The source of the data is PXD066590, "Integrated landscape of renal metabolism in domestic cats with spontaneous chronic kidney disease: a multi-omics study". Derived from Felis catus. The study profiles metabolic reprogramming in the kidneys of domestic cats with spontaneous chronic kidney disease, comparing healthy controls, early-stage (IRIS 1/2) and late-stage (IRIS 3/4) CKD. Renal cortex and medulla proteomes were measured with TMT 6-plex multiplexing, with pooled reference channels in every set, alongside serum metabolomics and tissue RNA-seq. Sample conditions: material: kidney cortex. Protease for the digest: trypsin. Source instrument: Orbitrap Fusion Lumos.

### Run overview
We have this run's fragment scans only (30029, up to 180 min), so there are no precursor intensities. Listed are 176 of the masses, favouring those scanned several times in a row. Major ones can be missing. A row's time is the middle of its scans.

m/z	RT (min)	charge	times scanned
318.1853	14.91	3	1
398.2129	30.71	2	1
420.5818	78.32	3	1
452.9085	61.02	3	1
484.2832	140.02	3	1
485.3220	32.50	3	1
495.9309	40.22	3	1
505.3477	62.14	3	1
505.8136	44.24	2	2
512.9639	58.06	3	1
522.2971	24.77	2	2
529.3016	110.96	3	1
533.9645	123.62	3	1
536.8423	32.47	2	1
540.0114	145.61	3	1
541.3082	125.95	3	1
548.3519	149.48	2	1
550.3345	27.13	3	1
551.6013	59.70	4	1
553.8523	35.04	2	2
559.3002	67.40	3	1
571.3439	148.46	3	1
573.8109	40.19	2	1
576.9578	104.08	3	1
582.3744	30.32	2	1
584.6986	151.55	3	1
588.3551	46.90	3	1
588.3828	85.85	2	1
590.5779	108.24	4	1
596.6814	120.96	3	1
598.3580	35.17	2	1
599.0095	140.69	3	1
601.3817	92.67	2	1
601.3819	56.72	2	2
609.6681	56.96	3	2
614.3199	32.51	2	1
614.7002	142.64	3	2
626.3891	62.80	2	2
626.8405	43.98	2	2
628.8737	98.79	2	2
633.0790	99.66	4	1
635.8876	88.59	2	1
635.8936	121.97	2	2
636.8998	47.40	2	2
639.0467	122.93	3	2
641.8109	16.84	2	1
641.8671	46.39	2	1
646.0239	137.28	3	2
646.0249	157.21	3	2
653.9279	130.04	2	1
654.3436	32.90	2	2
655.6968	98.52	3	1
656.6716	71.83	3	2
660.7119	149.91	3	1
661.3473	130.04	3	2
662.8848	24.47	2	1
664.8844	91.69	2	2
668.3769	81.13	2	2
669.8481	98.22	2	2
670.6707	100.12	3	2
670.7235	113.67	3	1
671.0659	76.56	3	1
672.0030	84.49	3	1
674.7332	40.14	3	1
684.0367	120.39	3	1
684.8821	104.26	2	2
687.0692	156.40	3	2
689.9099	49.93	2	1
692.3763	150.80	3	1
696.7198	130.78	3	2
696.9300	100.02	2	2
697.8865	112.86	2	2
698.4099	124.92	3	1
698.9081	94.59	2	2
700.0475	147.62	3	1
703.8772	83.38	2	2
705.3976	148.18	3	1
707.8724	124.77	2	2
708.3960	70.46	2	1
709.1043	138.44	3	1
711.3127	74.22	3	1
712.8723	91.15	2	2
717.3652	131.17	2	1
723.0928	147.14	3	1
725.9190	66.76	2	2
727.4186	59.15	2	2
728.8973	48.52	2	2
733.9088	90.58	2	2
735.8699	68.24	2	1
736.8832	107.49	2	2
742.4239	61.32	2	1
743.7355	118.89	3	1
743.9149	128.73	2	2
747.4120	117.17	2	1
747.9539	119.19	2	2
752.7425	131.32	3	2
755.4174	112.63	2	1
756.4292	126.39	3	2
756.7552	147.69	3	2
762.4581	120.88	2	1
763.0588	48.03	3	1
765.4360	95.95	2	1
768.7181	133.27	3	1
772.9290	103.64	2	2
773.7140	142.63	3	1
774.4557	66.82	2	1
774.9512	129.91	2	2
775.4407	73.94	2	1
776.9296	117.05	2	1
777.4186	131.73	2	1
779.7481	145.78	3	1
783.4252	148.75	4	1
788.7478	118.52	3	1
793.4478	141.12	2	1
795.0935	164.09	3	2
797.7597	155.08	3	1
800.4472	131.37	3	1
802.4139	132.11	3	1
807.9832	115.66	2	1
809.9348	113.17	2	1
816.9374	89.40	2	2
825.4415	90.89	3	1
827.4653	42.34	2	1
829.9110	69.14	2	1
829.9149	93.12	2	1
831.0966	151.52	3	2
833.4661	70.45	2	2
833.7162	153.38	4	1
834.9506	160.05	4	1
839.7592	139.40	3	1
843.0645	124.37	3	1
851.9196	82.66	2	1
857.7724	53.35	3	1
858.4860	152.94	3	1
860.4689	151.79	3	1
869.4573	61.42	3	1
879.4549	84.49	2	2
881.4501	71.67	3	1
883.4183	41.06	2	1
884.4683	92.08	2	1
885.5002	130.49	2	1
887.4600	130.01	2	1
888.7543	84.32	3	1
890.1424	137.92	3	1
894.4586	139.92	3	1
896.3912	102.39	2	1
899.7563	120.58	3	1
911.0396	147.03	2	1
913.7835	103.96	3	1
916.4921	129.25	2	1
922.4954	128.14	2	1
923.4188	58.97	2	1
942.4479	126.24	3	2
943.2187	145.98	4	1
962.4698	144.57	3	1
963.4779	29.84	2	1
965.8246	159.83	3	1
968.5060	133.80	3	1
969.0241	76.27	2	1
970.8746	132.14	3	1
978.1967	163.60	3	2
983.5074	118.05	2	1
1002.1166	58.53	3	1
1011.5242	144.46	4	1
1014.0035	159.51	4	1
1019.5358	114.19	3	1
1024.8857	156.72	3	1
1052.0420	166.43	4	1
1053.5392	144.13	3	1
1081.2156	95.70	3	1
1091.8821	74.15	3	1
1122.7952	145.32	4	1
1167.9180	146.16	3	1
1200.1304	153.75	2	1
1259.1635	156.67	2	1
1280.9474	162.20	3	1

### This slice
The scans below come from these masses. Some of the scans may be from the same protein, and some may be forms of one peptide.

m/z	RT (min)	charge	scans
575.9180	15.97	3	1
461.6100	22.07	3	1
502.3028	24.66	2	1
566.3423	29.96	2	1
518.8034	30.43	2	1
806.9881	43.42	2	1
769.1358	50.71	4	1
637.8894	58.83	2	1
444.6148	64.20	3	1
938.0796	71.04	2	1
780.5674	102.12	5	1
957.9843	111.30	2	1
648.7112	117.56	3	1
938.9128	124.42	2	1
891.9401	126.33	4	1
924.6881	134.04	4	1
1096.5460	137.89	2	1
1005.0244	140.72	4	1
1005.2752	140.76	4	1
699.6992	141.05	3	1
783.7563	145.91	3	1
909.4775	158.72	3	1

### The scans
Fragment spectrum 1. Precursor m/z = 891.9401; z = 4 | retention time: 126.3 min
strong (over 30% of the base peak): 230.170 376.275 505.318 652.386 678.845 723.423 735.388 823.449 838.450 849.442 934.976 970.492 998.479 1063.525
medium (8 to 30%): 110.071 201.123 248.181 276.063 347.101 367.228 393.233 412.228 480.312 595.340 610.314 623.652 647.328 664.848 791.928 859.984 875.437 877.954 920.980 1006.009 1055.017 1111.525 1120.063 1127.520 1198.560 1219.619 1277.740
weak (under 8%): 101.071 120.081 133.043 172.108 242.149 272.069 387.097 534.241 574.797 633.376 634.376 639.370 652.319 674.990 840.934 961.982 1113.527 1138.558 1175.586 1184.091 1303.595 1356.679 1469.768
Call: (tmt)-HIDIDPNNAHILDGNAADLQAEC(cam)DAFEK(tmt) (0.99)
Matched peaks: 823.449 -> b5, 1063.525 -> b18++, 652.386 -> y3, 505.318 -> y2, 376.275 -> y1, 934.976 -> b15++, 678.845 -> b10++, 723.423 -> y4, 230.170 -> tag ion, 998.479 -> y6, 849.442 -> b13++, 838.450 -> y5, 970.492 -> b16++, 735.388 -> b11++, 1198.560 -> y8, 1127.520 -> y7, 595.340 -> b3, 1219.619 -> b9, 1055.017 -> b18-NH3++, 877.954 -> b14++, 610.314 -> b9++, 1006.009 -> b17++, 412.228 -> b5++, 791.928 -> b12++, 367.228 -> b1, 110.071 -> Imm-H, 647.328 -> b16+++, 347.101 -> internal C(cam)DA, 1120.063 -> b19++, 276.063 -> internal C(cam)D, 480.312 -> b2, 623.652 -> b15+++, 133.043 -> Imm-C(cam), 534.241 -> internal PNNAH, 242.149 -> internal LQ, 961.982 -> b16-NH3++, 1356.679 -> b10, 840.934 -> b13-NH3++, 1184.091 -> b20++, 574.797 -> b8++, 634.376 -> y3-H2O, 1175.586 -> b20-NH3++, 1469.768 -> b11, 120.081 -> Imm-F, 101.071 -> Imm-Q

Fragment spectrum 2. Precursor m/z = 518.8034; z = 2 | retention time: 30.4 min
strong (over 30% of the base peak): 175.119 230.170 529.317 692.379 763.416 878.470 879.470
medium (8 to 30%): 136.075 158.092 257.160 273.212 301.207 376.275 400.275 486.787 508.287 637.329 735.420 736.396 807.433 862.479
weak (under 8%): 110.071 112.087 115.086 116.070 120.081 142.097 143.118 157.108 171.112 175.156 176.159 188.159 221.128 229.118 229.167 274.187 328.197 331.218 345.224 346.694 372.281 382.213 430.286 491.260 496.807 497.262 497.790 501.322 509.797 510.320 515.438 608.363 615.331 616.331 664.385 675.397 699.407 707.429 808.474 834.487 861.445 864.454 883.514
Call: (tmt)-AVEYAVR (0.99)
Matched peaks: 763.416 -> b5, 175.119 -> y1, 692.379 -> b4, 529.317 -> b3, 230.170 -> tag ion, 508.287 -> y4, 862.479 -> b6, 736.396 -> y6, 301.207 -> b1, 257.160 -> y2-NH3, 158.092 -> y1-NH3, 400.275 -> b2, 735.420 -> a5, 637.329 -> y5, 136.075 -> Imm-Y, 273.212 -> a1, 509.797 -> p-H2O++, 664.385 -> a4, 834.487 -> a6, 501.322 -> a3, 112.087 -> Imm-R-NH3, 345.224 -> y3, 328.197 -> y3-NH3, 372.281 -> a2, 274.187 -> y2, 491.260 -> y4-NH3, 229.118 -> internal VE, 157.108 -> y1-H2O, 171.112 -> internal AV, 143.118 -> internal AV-CO

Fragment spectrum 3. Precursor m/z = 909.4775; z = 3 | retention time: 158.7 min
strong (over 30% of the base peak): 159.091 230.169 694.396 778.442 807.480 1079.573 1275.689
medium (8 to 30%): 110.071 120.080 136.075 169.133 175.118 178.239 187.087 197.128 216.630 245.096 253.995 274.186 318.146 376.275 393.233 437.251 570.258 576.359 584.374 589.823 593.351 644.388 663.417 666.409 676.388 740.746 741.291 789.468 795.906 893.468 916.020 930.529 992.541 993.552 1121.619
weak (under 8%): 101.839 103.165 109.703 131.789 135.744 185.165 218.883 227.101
Call: (tmt)-YSLTLWQGASDPVSVDDLLYVR (0.99)
Matched peaks: 807.480 -> b5, 694.396 -> b4, 1275.689 -> y11, 159.091 -> Imm-W, 230.169 -> tag ion, 1079.573 -> y9, 778.442 -> y6, 789.468 -> b5-H2O, 993.552 -> b6, 663.417 -> y5, 175.118 -> y1, 893.468 -> y7, 676.388 -> b4-H2O, 593.351 -> b3, 589.823 -> y10++, 992.541 -> y8, 197.128 -> internal PV, 136.075 -> Imm-Y, 169.133 -> internal PV-CO, 274.186 -> y2, 437.251 -> y3, 1121.619 -> b7, 393.233 -> b1

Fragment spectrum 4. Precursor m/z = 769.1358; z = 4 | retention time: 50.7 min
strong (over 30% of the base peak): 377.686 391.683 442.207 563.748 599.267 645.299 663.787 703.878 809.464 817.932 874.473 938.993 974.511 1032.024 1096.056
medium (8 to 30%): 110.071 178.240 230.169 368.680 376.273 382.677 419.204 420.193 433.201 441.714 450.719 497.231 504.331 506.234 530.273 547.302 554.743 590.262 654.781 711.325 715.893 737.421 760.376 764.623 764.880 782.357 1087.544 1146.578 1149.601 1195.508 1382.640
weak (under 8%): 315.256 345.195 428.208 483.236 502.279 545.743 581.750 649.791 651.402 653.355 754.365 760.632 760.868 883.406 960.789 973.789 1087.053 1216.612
Call: (tmt)-DGQDHTQDAELVETRPAGDGTFQK(tmt) (0.99)
Matched peaks: 645.299 -> b4, 974.511 -> y16++, 563.748 -> b8++, 1032.024 -> y17++, 874.473 -> y14++, 663.787 -> b10++, 703.878 -> y11++, 809.464 -> y5, 817.932 -> y13++, 391.683 -> b5++, 1096.056 -> y18++, 442.207 -> b6++, 938.993 -> y15++, 599.267 -> b9++, 110.071 -> Imm-H, 230.169 -> tag ion, 433.201 -> b6-H2O++, 764.880 -> p-NH3++++, 782.357 -> b5, 1149.601 -> y9, 1146.578 -> y19++, 497.231 -> b7-H2O++, 376.273 -> y1, 504.331 -> y2, 554.743 -> b8-H2O++, 1087.544 -> y18-NH3++, 506.234 -> b7++, 764.623 -> p-H2O++++, 530.273 -> b3, 654.781 -> b10-H2O++, 590.262 -> b9-H2O++, 711.325 -> b11-H2O++, 382.677 -> b5-H2O++, 651.402 -> y3, 1087.053 -> y18-H2O++, 754.365 -> a5, 345.195 -> b1, 883.406 -> b6, 502.279 -> a3, 653.355 -> y10++

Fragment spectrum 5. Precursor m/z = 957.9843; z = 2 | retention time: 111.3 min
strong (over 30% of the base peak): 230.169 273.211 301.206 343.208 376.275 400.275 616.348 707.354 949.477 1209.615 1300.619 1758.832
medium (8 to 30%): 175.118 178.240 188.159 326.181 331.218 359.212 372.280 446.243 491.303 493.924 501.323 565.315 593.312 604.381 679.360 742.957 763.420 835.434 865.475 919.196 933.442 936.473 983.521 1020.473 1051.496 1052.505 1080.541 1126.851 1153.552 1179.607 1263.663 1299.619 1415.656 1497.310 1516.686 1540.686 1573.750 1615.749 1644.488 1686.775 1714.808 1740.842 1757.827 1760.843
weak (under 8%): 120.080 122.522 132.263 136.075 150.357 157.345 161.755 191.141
Call: (tmt)-AVTDFTSEVTYEPAR (0.99)
Matched peaks: 230.169 -> tag ion, 949.477 -> p-NH3++, 301.206 -> b1, 616.348 -> b4, 343.208 -> y3, 400.275 -> b2, 273.211 -> a1, 326.181 -> y3-NH3, 175.118 -> y1, 1299.619 -> y11, 1080.541 -> b8, 835.434 -> y7, 1052.505 -> y9 isotope, 1740.842 -> b14, 501.323 -> b3, 1179.607 -> b9, 372.280 -> a2, 763.420 -> b5, 1051.496 -> y9, 136.075 -> Imm-Y, 120.080 -> Imm-F
Looks chimeric with: (tmt)-ESFNPESYELDK(tmt)/2 at m/z 958.49, with 376.275 -> y1, 446.243 -> b2, 491.303 -> y2, 593.312 -> b3, 604.381 -> y3, 707.354 -> b4, 933.442 -> b6, 983.521 -> y6, 1209.615 -> y8, 1540.686 -> b11

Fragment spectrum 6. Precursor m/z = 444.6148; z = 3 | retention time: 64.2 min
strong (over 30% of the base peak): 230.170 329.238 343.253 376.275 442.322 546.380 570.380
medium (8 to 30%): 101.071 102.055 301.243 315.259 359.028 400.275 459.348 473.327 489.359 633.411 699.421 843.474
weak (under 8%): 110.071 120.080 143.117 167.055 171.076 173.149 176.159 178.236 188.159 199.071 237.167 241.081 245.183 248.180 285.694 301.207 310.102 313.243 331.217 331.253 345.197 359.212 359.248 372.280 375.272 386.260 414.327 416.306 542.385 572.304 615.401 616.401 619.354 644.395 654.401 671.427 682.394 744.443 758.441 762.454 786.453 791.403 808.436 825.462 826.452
Call: (tmt)-VLQESGLK(tmt) (0.99)
Matched peaks: 376.275 -> y1, 442.322 -> b2, 230.170 -> tag ion, 570.380 -> b3, 546.380 -> y3, 329.238 -> b1, 699.421 -> b4, 489.359 -> y2, 633.411 -> y4, 843.474 -> b6, 301.243 -> a1, 102.055 -> Imm-E, 101.071 -> Imm-Q, 671.427 -> a4, 542.385 -> a3, 762.454 -> y5, 786.453 -> b5, 414.327 -> a2, 744.443 -> y5-H2O, 826.452 -> b6-NH3, 682.394 -> b4-NH3, 825.462 -> b6-H2O, 615.401 -> y4-H2O, 245.183 -> y2++, 359.248 -> y1-NH3

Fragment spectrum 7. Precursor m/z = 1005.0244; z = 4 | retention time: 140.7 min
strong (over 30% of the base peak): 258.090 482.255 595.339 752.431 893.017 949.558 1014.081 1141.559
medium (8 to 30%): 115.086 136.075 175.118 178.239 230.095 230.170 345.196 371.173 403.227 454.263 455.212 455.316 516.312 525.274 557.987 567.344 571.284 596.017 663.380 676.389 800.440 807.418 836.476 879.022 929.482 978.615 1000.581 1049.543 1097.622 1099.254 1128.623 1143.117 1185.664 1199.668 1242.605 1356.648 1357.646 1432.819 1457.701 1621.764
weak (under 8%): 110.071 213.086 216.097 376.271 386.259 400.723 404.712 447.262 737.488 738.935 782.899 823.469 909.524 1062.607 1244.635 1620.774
Call: (tmt)-DHLPDLEPK(tmt)PALLEPC(cam)LYTNTPDEHFILDR (0.99)
Matched peaks: 595.339 -> b3, 1014.081 -> b14++, 1141.559 -> y9, 482.255 -> b2, 752.431 -> b9++, 949.558 -> b13++, 893.017 -> b12++, 258.090 -> internal PC(cam), 230.170 -> tag ion, 345.196 -> b1, 1049.543 -> b7, 807.418 -> b5, 836.476 -> b11++, 136.075 -> Imm-Y, 371.173 -> internal PC(cam)L, 929.482 -> y7, 175.118 -> y1, 800.440 -> y6, 663.380 -> y5, 525.274 -> b7++, 567.344 -> a3, 1242.605 -> y10, 557.987 -> b11+++, 1457.701 -> y12, 403.227 -> y3, 516.312 -> y4, 455.212 -> internal PDLE, 455.316 -> internal PK(tmt), 676.389 -> b14+++, 1357.646 -> y11 isotope, 571.284 -> y9++, 1356.648 -> y11, 1621.764 -> y13 isotope, 230.095 -> internal PC(cam)-CO, 454.263 -> a2, 1062.607 -> b15++, 1620.774 -> y13, 110.071 -> Imm-H, 400.723 -> y6++, 213.086 -> internal PD, 909.524 -> internal PDLEPK(tmt), 216.097 -> internal TN

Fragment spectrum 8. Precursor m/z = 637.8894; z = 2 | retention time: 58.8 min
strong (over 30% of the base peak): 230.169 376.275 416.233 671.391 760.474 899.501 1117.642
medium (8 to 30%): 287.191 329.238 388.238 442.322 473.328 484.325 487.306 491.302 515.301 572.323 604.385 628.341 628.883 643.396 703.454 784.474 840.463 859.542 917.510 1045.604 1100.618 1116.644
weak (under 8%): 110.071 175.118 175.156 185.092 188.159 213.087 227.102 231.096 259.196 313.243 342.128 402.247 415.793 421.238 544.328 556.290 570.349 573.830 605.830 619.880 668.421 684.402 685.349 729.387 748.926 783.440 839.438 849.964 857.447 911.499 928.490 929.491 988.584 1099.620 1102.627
Call: (tmt)-GEVGVLDK(tmt) (0.99)
Matched peaks: 376.275 -> y1, 899.501 -> b7, 230.169 -> tag ion, 416.233 -> b2, 760.474 -> y5, 671.391 -> b5, 604.385 -> y3, 572.323 -> b4, 515.301 -> b3, 859.542 -> y6, 784.474 -> b6, 491.302 -> y2, 643.396 -> a5, 628.883 -> p-H2O++, 388.238 -> a2, 487.306 -> a3, 703.454 -> y4, 287.191 -> b1, 988.584 -> y7, 259.196 -> a1, 544.328 -> a4

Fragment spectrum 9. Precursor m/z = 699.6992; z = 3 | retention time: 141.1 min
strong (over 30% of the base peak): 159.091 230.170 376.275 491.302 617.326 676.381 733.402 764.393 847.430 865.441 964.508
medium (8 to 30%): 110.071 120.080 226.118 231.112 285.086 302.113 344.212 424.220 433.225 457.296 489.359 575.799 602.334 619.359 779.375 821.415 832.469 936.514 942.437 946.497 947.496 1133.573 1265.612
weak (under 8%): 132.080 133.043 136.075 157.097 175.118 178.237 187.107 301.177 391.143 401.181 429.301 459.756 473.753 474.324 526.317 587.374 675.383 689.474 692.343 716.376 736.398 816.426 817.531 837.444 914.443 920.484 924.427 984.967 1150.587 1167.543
Call: (tmt)-NIC(cam)FTVWDVGGQDK(tmt) (0.99)
Matched peaks: 733.402 -> y5, 865.441 -> b5, 376.275 -> y1, 964.508 -> b6, 159.091 -> Imm-W, 847.430 -> b5-H2O, 617.326 -> b3, 491.302 -> y2, 230.170 -> tag ion, 676.381 -> y4, 764.393 -> b4, 947.496 -> y7, 457.296 -> b2, 832.469 -> y6, 120.080 -> Imm-F, 1265.612 -> b8, 302.113 -> internal WD, 946.497 -> b6-H2O, 344.212 -> b1, 619.359 -> y3, 936.514 -> a6, 1133.573 -> y8, 602.334 -> y3-NH3, 736.398 -> a4, 429.301 -> a2, 837.444 -> a5, 401.181 -> internal VWD, 133.043 -> Imm-C(cam), 716.376 -> y5-NH3, 301.177 -> y3-H2O++, 1150.587 -> b7, 157.097 -> internal VG

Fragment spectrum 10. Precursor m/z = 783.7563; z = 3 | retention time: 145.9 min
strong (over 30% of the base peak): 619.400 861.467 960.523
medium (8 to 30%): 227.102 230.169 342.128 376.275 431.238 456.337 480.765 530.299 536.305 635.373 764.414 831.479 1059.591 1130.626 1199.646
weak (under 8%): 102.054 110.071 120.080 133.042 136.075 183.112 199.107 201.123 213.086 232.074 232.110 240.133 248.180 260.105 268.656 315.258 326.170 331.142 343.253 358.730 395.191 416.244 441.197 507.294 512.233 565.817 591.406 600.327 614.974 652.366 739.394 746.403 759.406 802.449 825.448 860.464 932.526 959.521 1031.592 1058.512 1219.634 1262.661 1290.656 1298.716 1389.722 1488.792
Call: (tmt)-ILYPDEVAC(cam)VVPEVC(cam)K(tmt) (0.99)
Matched peaks: 861.467 -> y5, 960.523 -> b6, 619.400 -> b3, 536.305 -> y2, 635.373 -> y3, 831.479 -> b5, 1130.626 -> b8, 1059.591 -> b7, 456.337 -> b2, 230.169 -> tag ion, 431.238 -> y5++, 342.128 -> internal PDE, 227.102 -> internal PE, 376.275 -> y1, 764.414 -> y4, 133.042 -> Imm-C(cam), 1290.656 -> b9, 199.107 -> internal PE-CO, 343.253 -> b1, 232.110 -> internal C(cam)V-CO, 213.086 -> internal PD, 326.170 -> internal VPE, 932.526 -> a6, 102.054 -> Imm-E, 260.105 -> internal C(cam)V, 232.074 -> internal AC(cam), 591.406 -> a3, 1389.722 -> b10, 315.258 -> a1, 331.142 -> internal VAC(cam), 441.197 -> internal PDEV, 1488.792 -> b11, 1262.661 -> a9, 1219.634 -> y8, 1031.592 -> a7, 746.403 -> y4-H2O, 268.656 -> y2++, 136.075 -> Imm-Y, 512.233 -> internal PDEVA

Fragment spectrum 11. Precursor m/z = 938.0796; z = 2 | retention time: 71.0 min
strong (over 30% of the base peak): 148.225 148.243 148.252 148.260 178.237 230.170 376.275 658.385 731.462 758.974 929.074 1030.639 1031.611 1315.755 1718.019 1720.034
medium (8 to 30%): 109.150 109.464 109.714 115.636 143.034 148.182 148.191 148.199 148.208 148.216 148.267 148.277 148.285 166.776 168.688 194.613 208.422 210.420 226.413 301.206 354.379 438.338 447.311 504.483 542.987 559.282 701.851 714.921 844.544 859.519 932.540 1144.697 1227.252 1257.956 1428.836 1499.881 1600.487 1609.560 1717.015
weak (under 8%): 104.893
Call: (tmt)-EK(tmt)ESVLGNLAK(tmt) (0.99)
Matched peaks: 230.170 -> tag ion, 376.275 -> y1, 1315.755 -> b8, 658.385 -> b8++, 929.074 -> p-H2O++, 758.974 -> y10++, 731.462 -> y5, 1030.639 -> y8, 1031.611 -> b5, 447.311 -> y2, 844.544 -> y6, 1144.697 -> b6, 1428.836 -> b9, 932.540 -> b4, 1499.881 -> b10, 714.921 -> b9++

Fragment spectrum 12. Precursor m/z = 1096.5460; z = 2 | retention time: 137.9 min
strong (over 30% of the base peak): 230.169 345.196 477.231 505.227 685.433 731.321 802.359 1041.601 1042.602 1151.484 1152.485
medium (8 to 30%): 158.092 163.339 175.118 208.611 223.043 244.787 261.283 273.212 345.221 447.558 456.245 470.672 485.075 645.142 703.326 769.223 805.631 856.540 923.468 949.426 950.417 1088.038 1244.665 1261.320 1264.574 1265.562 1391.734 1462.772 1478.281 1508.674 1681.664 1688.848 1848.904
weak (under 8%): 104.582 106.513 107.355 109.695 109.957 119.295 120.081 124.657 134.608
Call: (tmt)-DC(cam)PEAFSDIQDVQILGR (0.99)
Matched peaks: 345.196 -> b1, 685.433 -> y6, 505.227 -> b2, 477.231 -> a2, 731.321 -> b4, 802.359 -> b5, 1151.484 -> b8, 1041.601 -> y9, 230.169 -> tag ion, 1088.038 -> p-NH3++, 949.426 -> b6, 175.118 -> y1, 703.326 -> a4, 456.245 -> y8-NH3++, 345.221 -> y3, 1264.574 -> b9, 158.092 -> y1-NH3, 120.081 -> Imm-F

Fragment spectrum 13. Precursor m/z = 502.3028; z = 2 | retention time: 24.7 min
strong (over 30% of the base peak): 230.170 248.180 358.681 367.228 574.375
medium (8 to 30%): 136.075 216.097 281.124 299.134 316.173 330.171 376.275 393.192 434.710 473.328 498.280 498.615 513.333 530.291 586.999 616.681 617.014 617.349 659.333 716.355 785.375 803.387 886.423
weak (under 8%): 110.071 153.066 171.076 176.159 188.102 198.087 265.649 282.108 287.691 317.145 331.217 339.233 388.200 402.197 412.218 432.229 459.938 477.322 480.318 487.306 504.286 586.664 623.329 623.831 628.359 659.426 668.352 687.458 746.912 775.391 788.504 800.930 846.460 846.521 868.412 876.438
Call: no confident match

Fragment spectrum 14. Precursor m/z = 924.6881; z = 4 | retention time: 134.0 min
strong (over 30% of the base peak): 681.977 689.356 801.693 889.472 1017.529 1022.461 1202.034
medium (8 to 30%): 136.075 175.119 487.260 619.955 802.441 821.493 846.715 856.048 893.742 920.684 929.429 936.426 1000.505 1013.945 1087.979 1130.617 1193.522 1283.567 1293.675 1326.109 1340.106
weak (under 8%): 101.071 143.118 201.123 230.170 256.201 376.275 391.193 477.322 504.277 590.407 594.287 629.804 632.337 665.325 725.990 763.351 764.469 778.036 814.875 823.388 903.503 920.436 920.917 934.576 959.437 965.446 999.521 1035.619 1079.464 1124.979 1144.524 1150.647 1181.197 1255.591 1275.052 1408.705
Call: (tmt)-TRPGC(cam)EQEAAC(cam)RPDADMLDYLQSLGQISER (0.99)
Matched peaks: 801.693 -> b19+++, 1202.034 -> b19++, 889.472 -> y8, 681.977 -> b16+++, 689.356 -> y6, 1017.529 -> y9, 1022.461 -> b16++, 136.075 -> Imm-Y, 1283.567 -> b20++, 619.955 -> b14+++, 856.048 -> b20+++, 1193.522 -> b19-NH3++, 802.441 -> y7, 920.684 -> p-NH3++++ isotope, 929.429 -> b14++, 1293.675 -> y11, 1340.106 -> b21++, 1000.505 -> y9-NH3, 1013.945 -> b16-NH3++, 175.119 -> y1, 893.742 -> b21+++, 1130.617 -> y10, 936.426 -> b22+++, 1087.979 -> b17++, 814.875 -> b12-NH3++, 594.287 -> b8++, 920.917 -> b14-NH3++, 391.193 -> y3, 999.521 -> y9-H2O, 665.325 -> b10++, 1275.052 -> b20-NH3++, 763.351 -> b18+++, 230.170 -> tag ion, 920.436 -> p-NH3++++, 504.277 -> y4, 823.388 -> b12++, 965.446 -> b23+++, 629.804 -> b9++, 1144.524 -> b18++, 1079.464 -> b17-NH3++, 101.071 -> Imm-Q, 632.337 -> y5, 1408.705 -> y12, 201.123 -> internal SL

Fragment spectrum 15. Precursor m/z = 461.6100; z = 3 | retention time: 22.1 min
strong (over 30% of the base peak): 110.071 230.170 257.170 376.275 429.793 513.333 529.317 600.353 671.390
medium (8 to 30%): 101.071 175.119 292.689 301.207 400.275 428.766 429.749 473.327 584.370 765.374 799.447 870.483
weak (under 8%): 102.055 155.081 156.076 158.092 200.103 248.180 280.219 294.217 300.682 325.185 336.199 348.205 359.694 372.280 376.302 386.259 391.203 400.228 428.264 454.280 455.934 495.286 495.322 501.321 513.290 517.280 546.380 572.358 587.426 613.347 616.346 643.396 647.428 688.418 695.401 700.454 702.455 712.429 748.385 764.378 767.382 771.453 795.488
Call: (tmt)-AVEAAQAHK(tmt) (0.99)
Matched peaks: 376.275 -> y1, 600.353 -> b4, 230.170 -> tag ion, 529.317 -> b3, 671.390 -> b5, 513.333 -> y2, 257.170 -> y2++, 110.071 -> Imm-H, 584.370 -> y3, 799.447 -> b6, 870.483 -> b7, 101.071 -> Imm-Q, 400.275 -> b2, 292.689 -> y3++, 301.207 -> b1, 455.934 -> p-NH3+++, 695.401 -> y4-NH3, 348.205 -> y4-NH3++, 771.453 -> a6, 572.358 -> a4, 643.396 -> a5, 372.280 -> a2, 200.103 -> internal AQ, 712.429 -> y4, 495.322 -> y2-H2O, 501.321 -> a3, 102.055 -> Imm-E

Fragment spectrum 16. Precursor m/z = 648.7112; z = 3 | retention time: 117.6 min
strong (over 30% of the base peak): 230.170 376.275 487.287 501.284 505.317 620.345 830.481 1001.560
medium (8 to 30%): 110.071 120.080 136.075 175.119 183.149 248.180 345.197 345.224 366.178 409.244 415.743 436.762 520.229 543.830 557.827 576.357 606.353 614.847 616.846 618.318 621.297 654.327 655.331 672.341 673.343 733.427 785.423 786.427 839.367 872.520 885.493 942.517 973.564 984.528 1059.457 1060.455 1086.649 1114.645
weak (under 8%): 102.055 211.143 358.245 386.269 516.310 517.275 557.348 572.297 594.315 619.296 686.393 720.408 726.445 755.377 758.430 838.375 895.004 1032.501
Call: (tmt)-RFPLEEIPLDEK(tmt) (0.99)
Matched peaks: 501.284 -> b6++, 830.481 -> y5, 1001.560 -> b6, 620.345 -> y3, 230.170 -> tag ion, 505.317 -> y2, 376.275 -> y1, 733.427 -> y4, 557.827 -> b7++, 415.743 -> y5++, 120.080 -> Imm-F, 436.762 -> b5++, 183.149 -> internal PL-CO, 1086.649 -> a7, 1114.645 -> b7, 973.564 -> a6, 606.353 -> b8++, 984.528 -> b6-NH3, 872.520 -> b5, 726.445 -> b4-NH3, 516.310 -> b2-NH3, 720.408 -> b10++, 211.143 -> internal PL, 102.055 -> Imm-E, 386.269 -> b1

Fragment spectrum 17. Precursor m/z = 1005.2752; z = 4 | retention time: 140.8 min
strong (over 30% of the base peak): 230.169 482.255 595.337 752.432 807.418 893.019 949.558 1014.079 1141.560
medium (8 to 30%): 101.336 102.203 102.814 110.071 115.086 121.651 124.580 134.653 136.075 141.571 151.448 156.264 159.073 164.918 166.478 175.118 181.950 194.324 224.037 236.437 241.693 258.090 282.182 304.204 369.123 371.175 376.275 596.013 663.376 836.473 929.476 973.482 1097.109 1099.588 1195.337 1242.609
Call: (tmt)-DHLPDLEPK(tmt)PALLEPC(cam)LYTNTPDEHFILDR via the M+1 peak (0.85); or something unlisted (0.15)
Matched peaks: 1014.079 -> b14++, 1141.560 -> y9, 595.337 -> b3, 893.019 -> b12++, 752.432 -> b9++, 482.255 -> b2, 807.418 -> b5, 949.558 -> b13++, 230.169 -> tag ion, 175.118 -> y1, 136.075 -> Imm-Y, 1242.609 -> y10, 371.175 -> internal PC(cam)L, 110.071 -> Imm-H, 258.090 -> internal PC(cam), 663.376 -> y5, 929.476 -> y7, 282.182 -> internal PAL, 836.473 -> b11++

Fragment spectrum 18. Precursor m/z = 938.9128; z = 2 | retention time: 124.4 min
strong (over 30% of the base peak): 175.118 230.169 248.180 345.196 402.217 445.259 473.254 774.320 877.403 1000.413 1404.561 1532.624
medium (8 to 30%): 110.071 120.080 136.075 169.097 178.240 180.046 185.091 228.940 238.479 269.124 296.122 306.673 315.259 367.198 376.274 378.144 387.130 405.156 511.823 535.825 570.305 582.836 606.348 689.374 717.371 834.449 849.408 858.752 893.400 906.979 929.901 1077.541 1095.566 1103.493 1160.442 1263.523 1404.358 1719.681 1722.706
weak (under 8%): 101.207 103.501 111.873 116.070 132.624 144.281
Call: (tmt)-DGAPFC(cam)PEC(cam)YFER (0.99)
Matched peaks: 1404.561 -> y10, 473.254 -> b3, 230.169 -> tag ion, 445.259 -> a3, 1000.413 -> y7, 877.403 -> b6, 1532.624 -> y12, 175.118 -> y1, 402.217 -> b2, 345.196 -> b1, 774.320 -> y5, 849.408 -> a6, 717.371 -> b5, 1103.493 -> b8, 120.080 -> Imm-F, 929.901 -> p-H2O++, 1160.442 -> y8, 689.374 -> a5, 1263.523 -> b9, 387.130 -> internal C(cam)PE, 169.097 -> internal AP, 405.156 -> internal PFC(cam), 570.305 -> b4, 136.075 -> Imm-Y

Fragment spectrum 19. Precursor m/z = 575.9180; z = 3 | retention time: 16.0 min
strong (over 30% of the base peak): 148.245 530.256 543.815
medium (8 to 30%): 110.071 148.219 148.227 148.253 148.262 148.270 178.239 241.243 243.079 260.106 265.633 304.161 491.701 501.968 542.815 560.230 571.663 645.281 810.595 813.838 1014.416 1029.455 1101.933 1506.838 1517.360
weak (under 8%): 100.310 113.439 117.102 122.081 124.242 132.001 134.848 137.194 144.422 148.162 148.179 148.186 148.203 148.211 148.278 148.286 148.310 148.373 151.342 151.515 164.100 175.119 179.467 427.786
Call: VC(cam)YHHGNNVDPEER (0.99)
Matched peaks: 530.256 -> y4, 491.701 -> b8++, 645.281 -> y5, 813.838 -> y13++, 110.071 -> Imm-H, 304.161 -> y2, 265.633 -> y4++, 260.106 -> b2, 1029.455 -> y9, 560.230 -> b4, 175.119 -> y1

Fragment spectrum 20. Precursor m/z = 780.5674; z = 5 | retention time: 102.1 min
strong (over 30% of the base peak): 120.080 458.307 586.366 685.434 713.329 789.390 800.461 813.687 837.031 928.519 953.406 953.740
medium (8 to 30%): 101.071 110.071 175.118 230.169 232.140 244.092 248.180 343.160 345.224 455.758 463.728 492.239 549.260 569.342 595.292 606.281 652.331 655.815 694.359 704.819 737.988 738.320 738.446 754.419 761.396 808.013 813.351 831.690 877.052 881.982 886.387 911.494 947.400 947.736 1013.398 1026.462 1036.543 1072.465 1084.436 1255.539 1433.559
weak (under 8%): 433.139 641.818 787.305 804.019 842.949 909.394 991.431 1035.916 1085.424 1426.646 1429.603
Relative to scan 12, this peptide measures about 1706.72 Da heavier. The peaks in common include that scan's y1, y3 and y6.
Call: (tmt)-VC(cam)YHHGNNVDPEERDC(cam)PEAFSDIQDVQILGR (0.99)
Matched peaks: 953.740 -> b22+++ isotope, 713.329 -> b10++, 813.687 -> b18+++ isotope, 800.461 -> y7, 586.366 -> y5, 837.031 -> b19+++, 928.519 -> y8, 789.390 -> b4, 953.406 -> b22+++, 685.434 -> y6, 120.080 -> Imm-F, 458.307 -> y4, 813.351 -> b18+++, 606.281 -> b8++, 232.140 -> y2, 345.224 -> y3, 655.815 -> b9++, 110.071 -> Imm-H, 463.728 -> b5++, 911.494 -> y8-NH3, 175.118 -> y1, 738.320 -> b16+++ isotope, 704.819 -> b10-NH3++, 761.396 -> a4, 549.260 -> b7++, 343.160 -> internal QDV, 652.331 -> b3, 230.169 -> tag ion, 244.092 -> internal QD, 492.239 -> b6++, 101.071 -> Imm-Q, 737.988 -> b16+++, 569.342 -> y5-NH3, 455.758 -> y8-H2O++, 1026.462 -> b15++, 787.305 -> internal PEERDC(cam), 1429.603 -> b22++

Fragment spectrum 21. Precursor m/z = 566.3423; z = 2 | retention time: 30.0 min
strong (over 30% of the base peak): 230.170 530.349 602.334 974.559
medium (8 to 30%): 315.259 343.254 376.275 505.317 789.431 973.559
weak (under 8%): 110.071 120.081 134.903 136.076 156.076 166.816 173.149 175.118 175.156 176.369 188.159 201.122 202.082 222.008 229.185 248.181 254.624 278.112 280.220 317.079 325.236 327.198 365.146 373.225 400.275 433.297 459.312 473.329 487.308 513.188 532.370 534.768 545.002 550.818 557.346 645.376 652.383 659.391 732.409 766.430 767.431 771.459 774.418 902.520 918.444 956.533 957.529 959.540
Call: (tmt)-LGSDPGK(tmt) (0.40); or (tmt)-GLSDPGK(tmt) (0.25); or something unlisted (0.35)
Matched peaks (top candidate): 530.349 -> y3, 602.334 -> b4, 230.170 -> tag ion, 376.275 -> y1, 343.254 -> b1, 789.431 -> y6, 315.259 -> a1, 487.308 -> b3, 433.297 -> y2, 645.376 -> y4, 459.312 -> a3, 732.409 -> y5, 400.275 -> b2

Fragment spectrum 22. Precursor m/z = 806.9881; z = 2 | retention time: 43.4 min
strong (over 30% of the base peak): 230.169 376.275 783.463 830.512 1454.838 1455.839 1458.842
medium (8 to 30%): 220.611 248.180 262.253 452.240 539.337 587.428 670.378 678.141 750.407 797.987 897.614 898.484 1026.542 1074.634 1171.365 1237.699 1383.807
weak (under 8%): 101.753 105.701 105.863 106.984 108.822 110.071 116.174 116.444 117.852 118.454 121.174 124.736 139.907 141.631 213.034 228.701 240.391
Call: (tmt)-K(tmt)GADIMYK(tmt) (0.99)
Matched peaks: 230.169 -> tag ion, 830.512 -> b4, 376.275 -> y1, 783.463 -> y4, 1026.542 -> y7, 587.428 -> b1, 1237.699 -> b7, 539.337 -> y2, 1074.634 -> b6, 797.987 -> p-H2O++, 898.484 -> y5, 670.378 -> y3

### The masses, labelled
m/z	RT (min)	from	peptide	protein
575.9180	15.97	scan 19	VC(cam)YHHGNNVDPEER	PIPOX
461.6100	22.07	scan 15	(tmt)-AVEAAQAHK(tmt)	GPT2
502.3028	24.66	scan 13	no label	-
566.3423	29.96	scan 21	(tmt)-LGSDPGK(tmt) (only a guess)	-
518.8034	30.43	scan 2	(tmt)-AVEYAVR	GPT2
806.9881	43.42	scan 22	(tmt)-K(tmt)GADIMYK(tmt)	a variant or close relative of SLC25A4
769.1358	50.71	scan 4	(tmt)-DGQDHTQDAELVETRPAGDGTFQK(tmt)	a variant or close relative of FLA-I
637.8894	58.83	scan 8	(tmt)-GEVGVLDK(tmt)	PIPOX
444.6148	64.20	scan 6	(tmt)-VLQESGLK(tmt)	BLVRB
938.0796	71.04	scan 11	(tmt)-EK(tmt)ESVLGNLAK(tmt)	GPT2
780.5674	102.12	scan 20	(tmt)-VC(cam)YHHGNNVDPEERDC(cam)PEAFSDIQDVQILGR	PIPOX
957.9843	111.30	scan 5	(tmt)-AVTDFTSEVTYEPAR	WARS2
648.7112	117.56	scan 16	(tmt)-RFPLEEIPLDEK(tmt)	AGPAT3
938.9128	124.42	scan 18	(tmt)-DGAPFC(cam)PEC(cam)YFER	SLC5A2
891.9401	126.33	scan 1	(tmt)-HIDIDPNNAHILDGNAADLQAEC(cam)DAFEK(tmt)	GNPDA2
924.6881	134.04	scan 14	(tmt)-TRPGC(cam)EQEAAC(cam)RPDADMLDYLQSLGQISER	FAM151A
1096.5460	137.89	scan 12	(tmt)-DC(cam)PEAFSDIQDVQILGR	PIPOX
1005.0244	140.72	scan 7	(tmt)-DHLPDLEPK(tmt)PALLEPC(cam)LYTNTPDEHFILDR	PIPOX
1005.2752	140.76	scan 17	(tmt)-DHLPDLEPK(tmt)PALLEPC(cam)LYTNTPDEHFILDR via the M+1 peak	PIPOX
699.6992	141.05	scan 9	(tmt)-NIC(cam)FTVWDVGGQDK(tmt)	ADP-ribosylation factor (A0ABI7ZT40)
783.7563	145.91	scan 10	(tmt)-ILYPDEVAC(cam)VVPEVC(cam)K(tmt)	SLC5A2
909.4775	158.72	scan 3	(tmt)-YSLTLWQGASDPVSVDDLLYVR	FAM151A

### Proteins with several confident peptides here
- Scans 2, 11 and 15: 3 peptides of alanine transaminase (GPT2, A0ABI7W8L2). These scans cover residues 216-222, 562-572 and 608-616 of its 724 residues.
- Scans 3 and 14: 2 peptides of Protein FAM151A (FAM151A, A0ABI7YS76). These scans cover residues 40-69 and 272-293 of its 589 residues.
- Scans 7, 8, 12, 17, 19 and 20: 5 peptides of FAD dependent oxidoreductase domain-containing protein (PIPOX, A0ABI8ALK1). These scans cover residues 137-144, 272-302 and 306-335 of its 392 residues.
- Scans 10 and 18: 2 peptides of Solute carrier family 5 member 2 (SLC5A2, A0ABI7Y3G9). These scans cover residues 273-285 and 764-779 of its 1100 residues.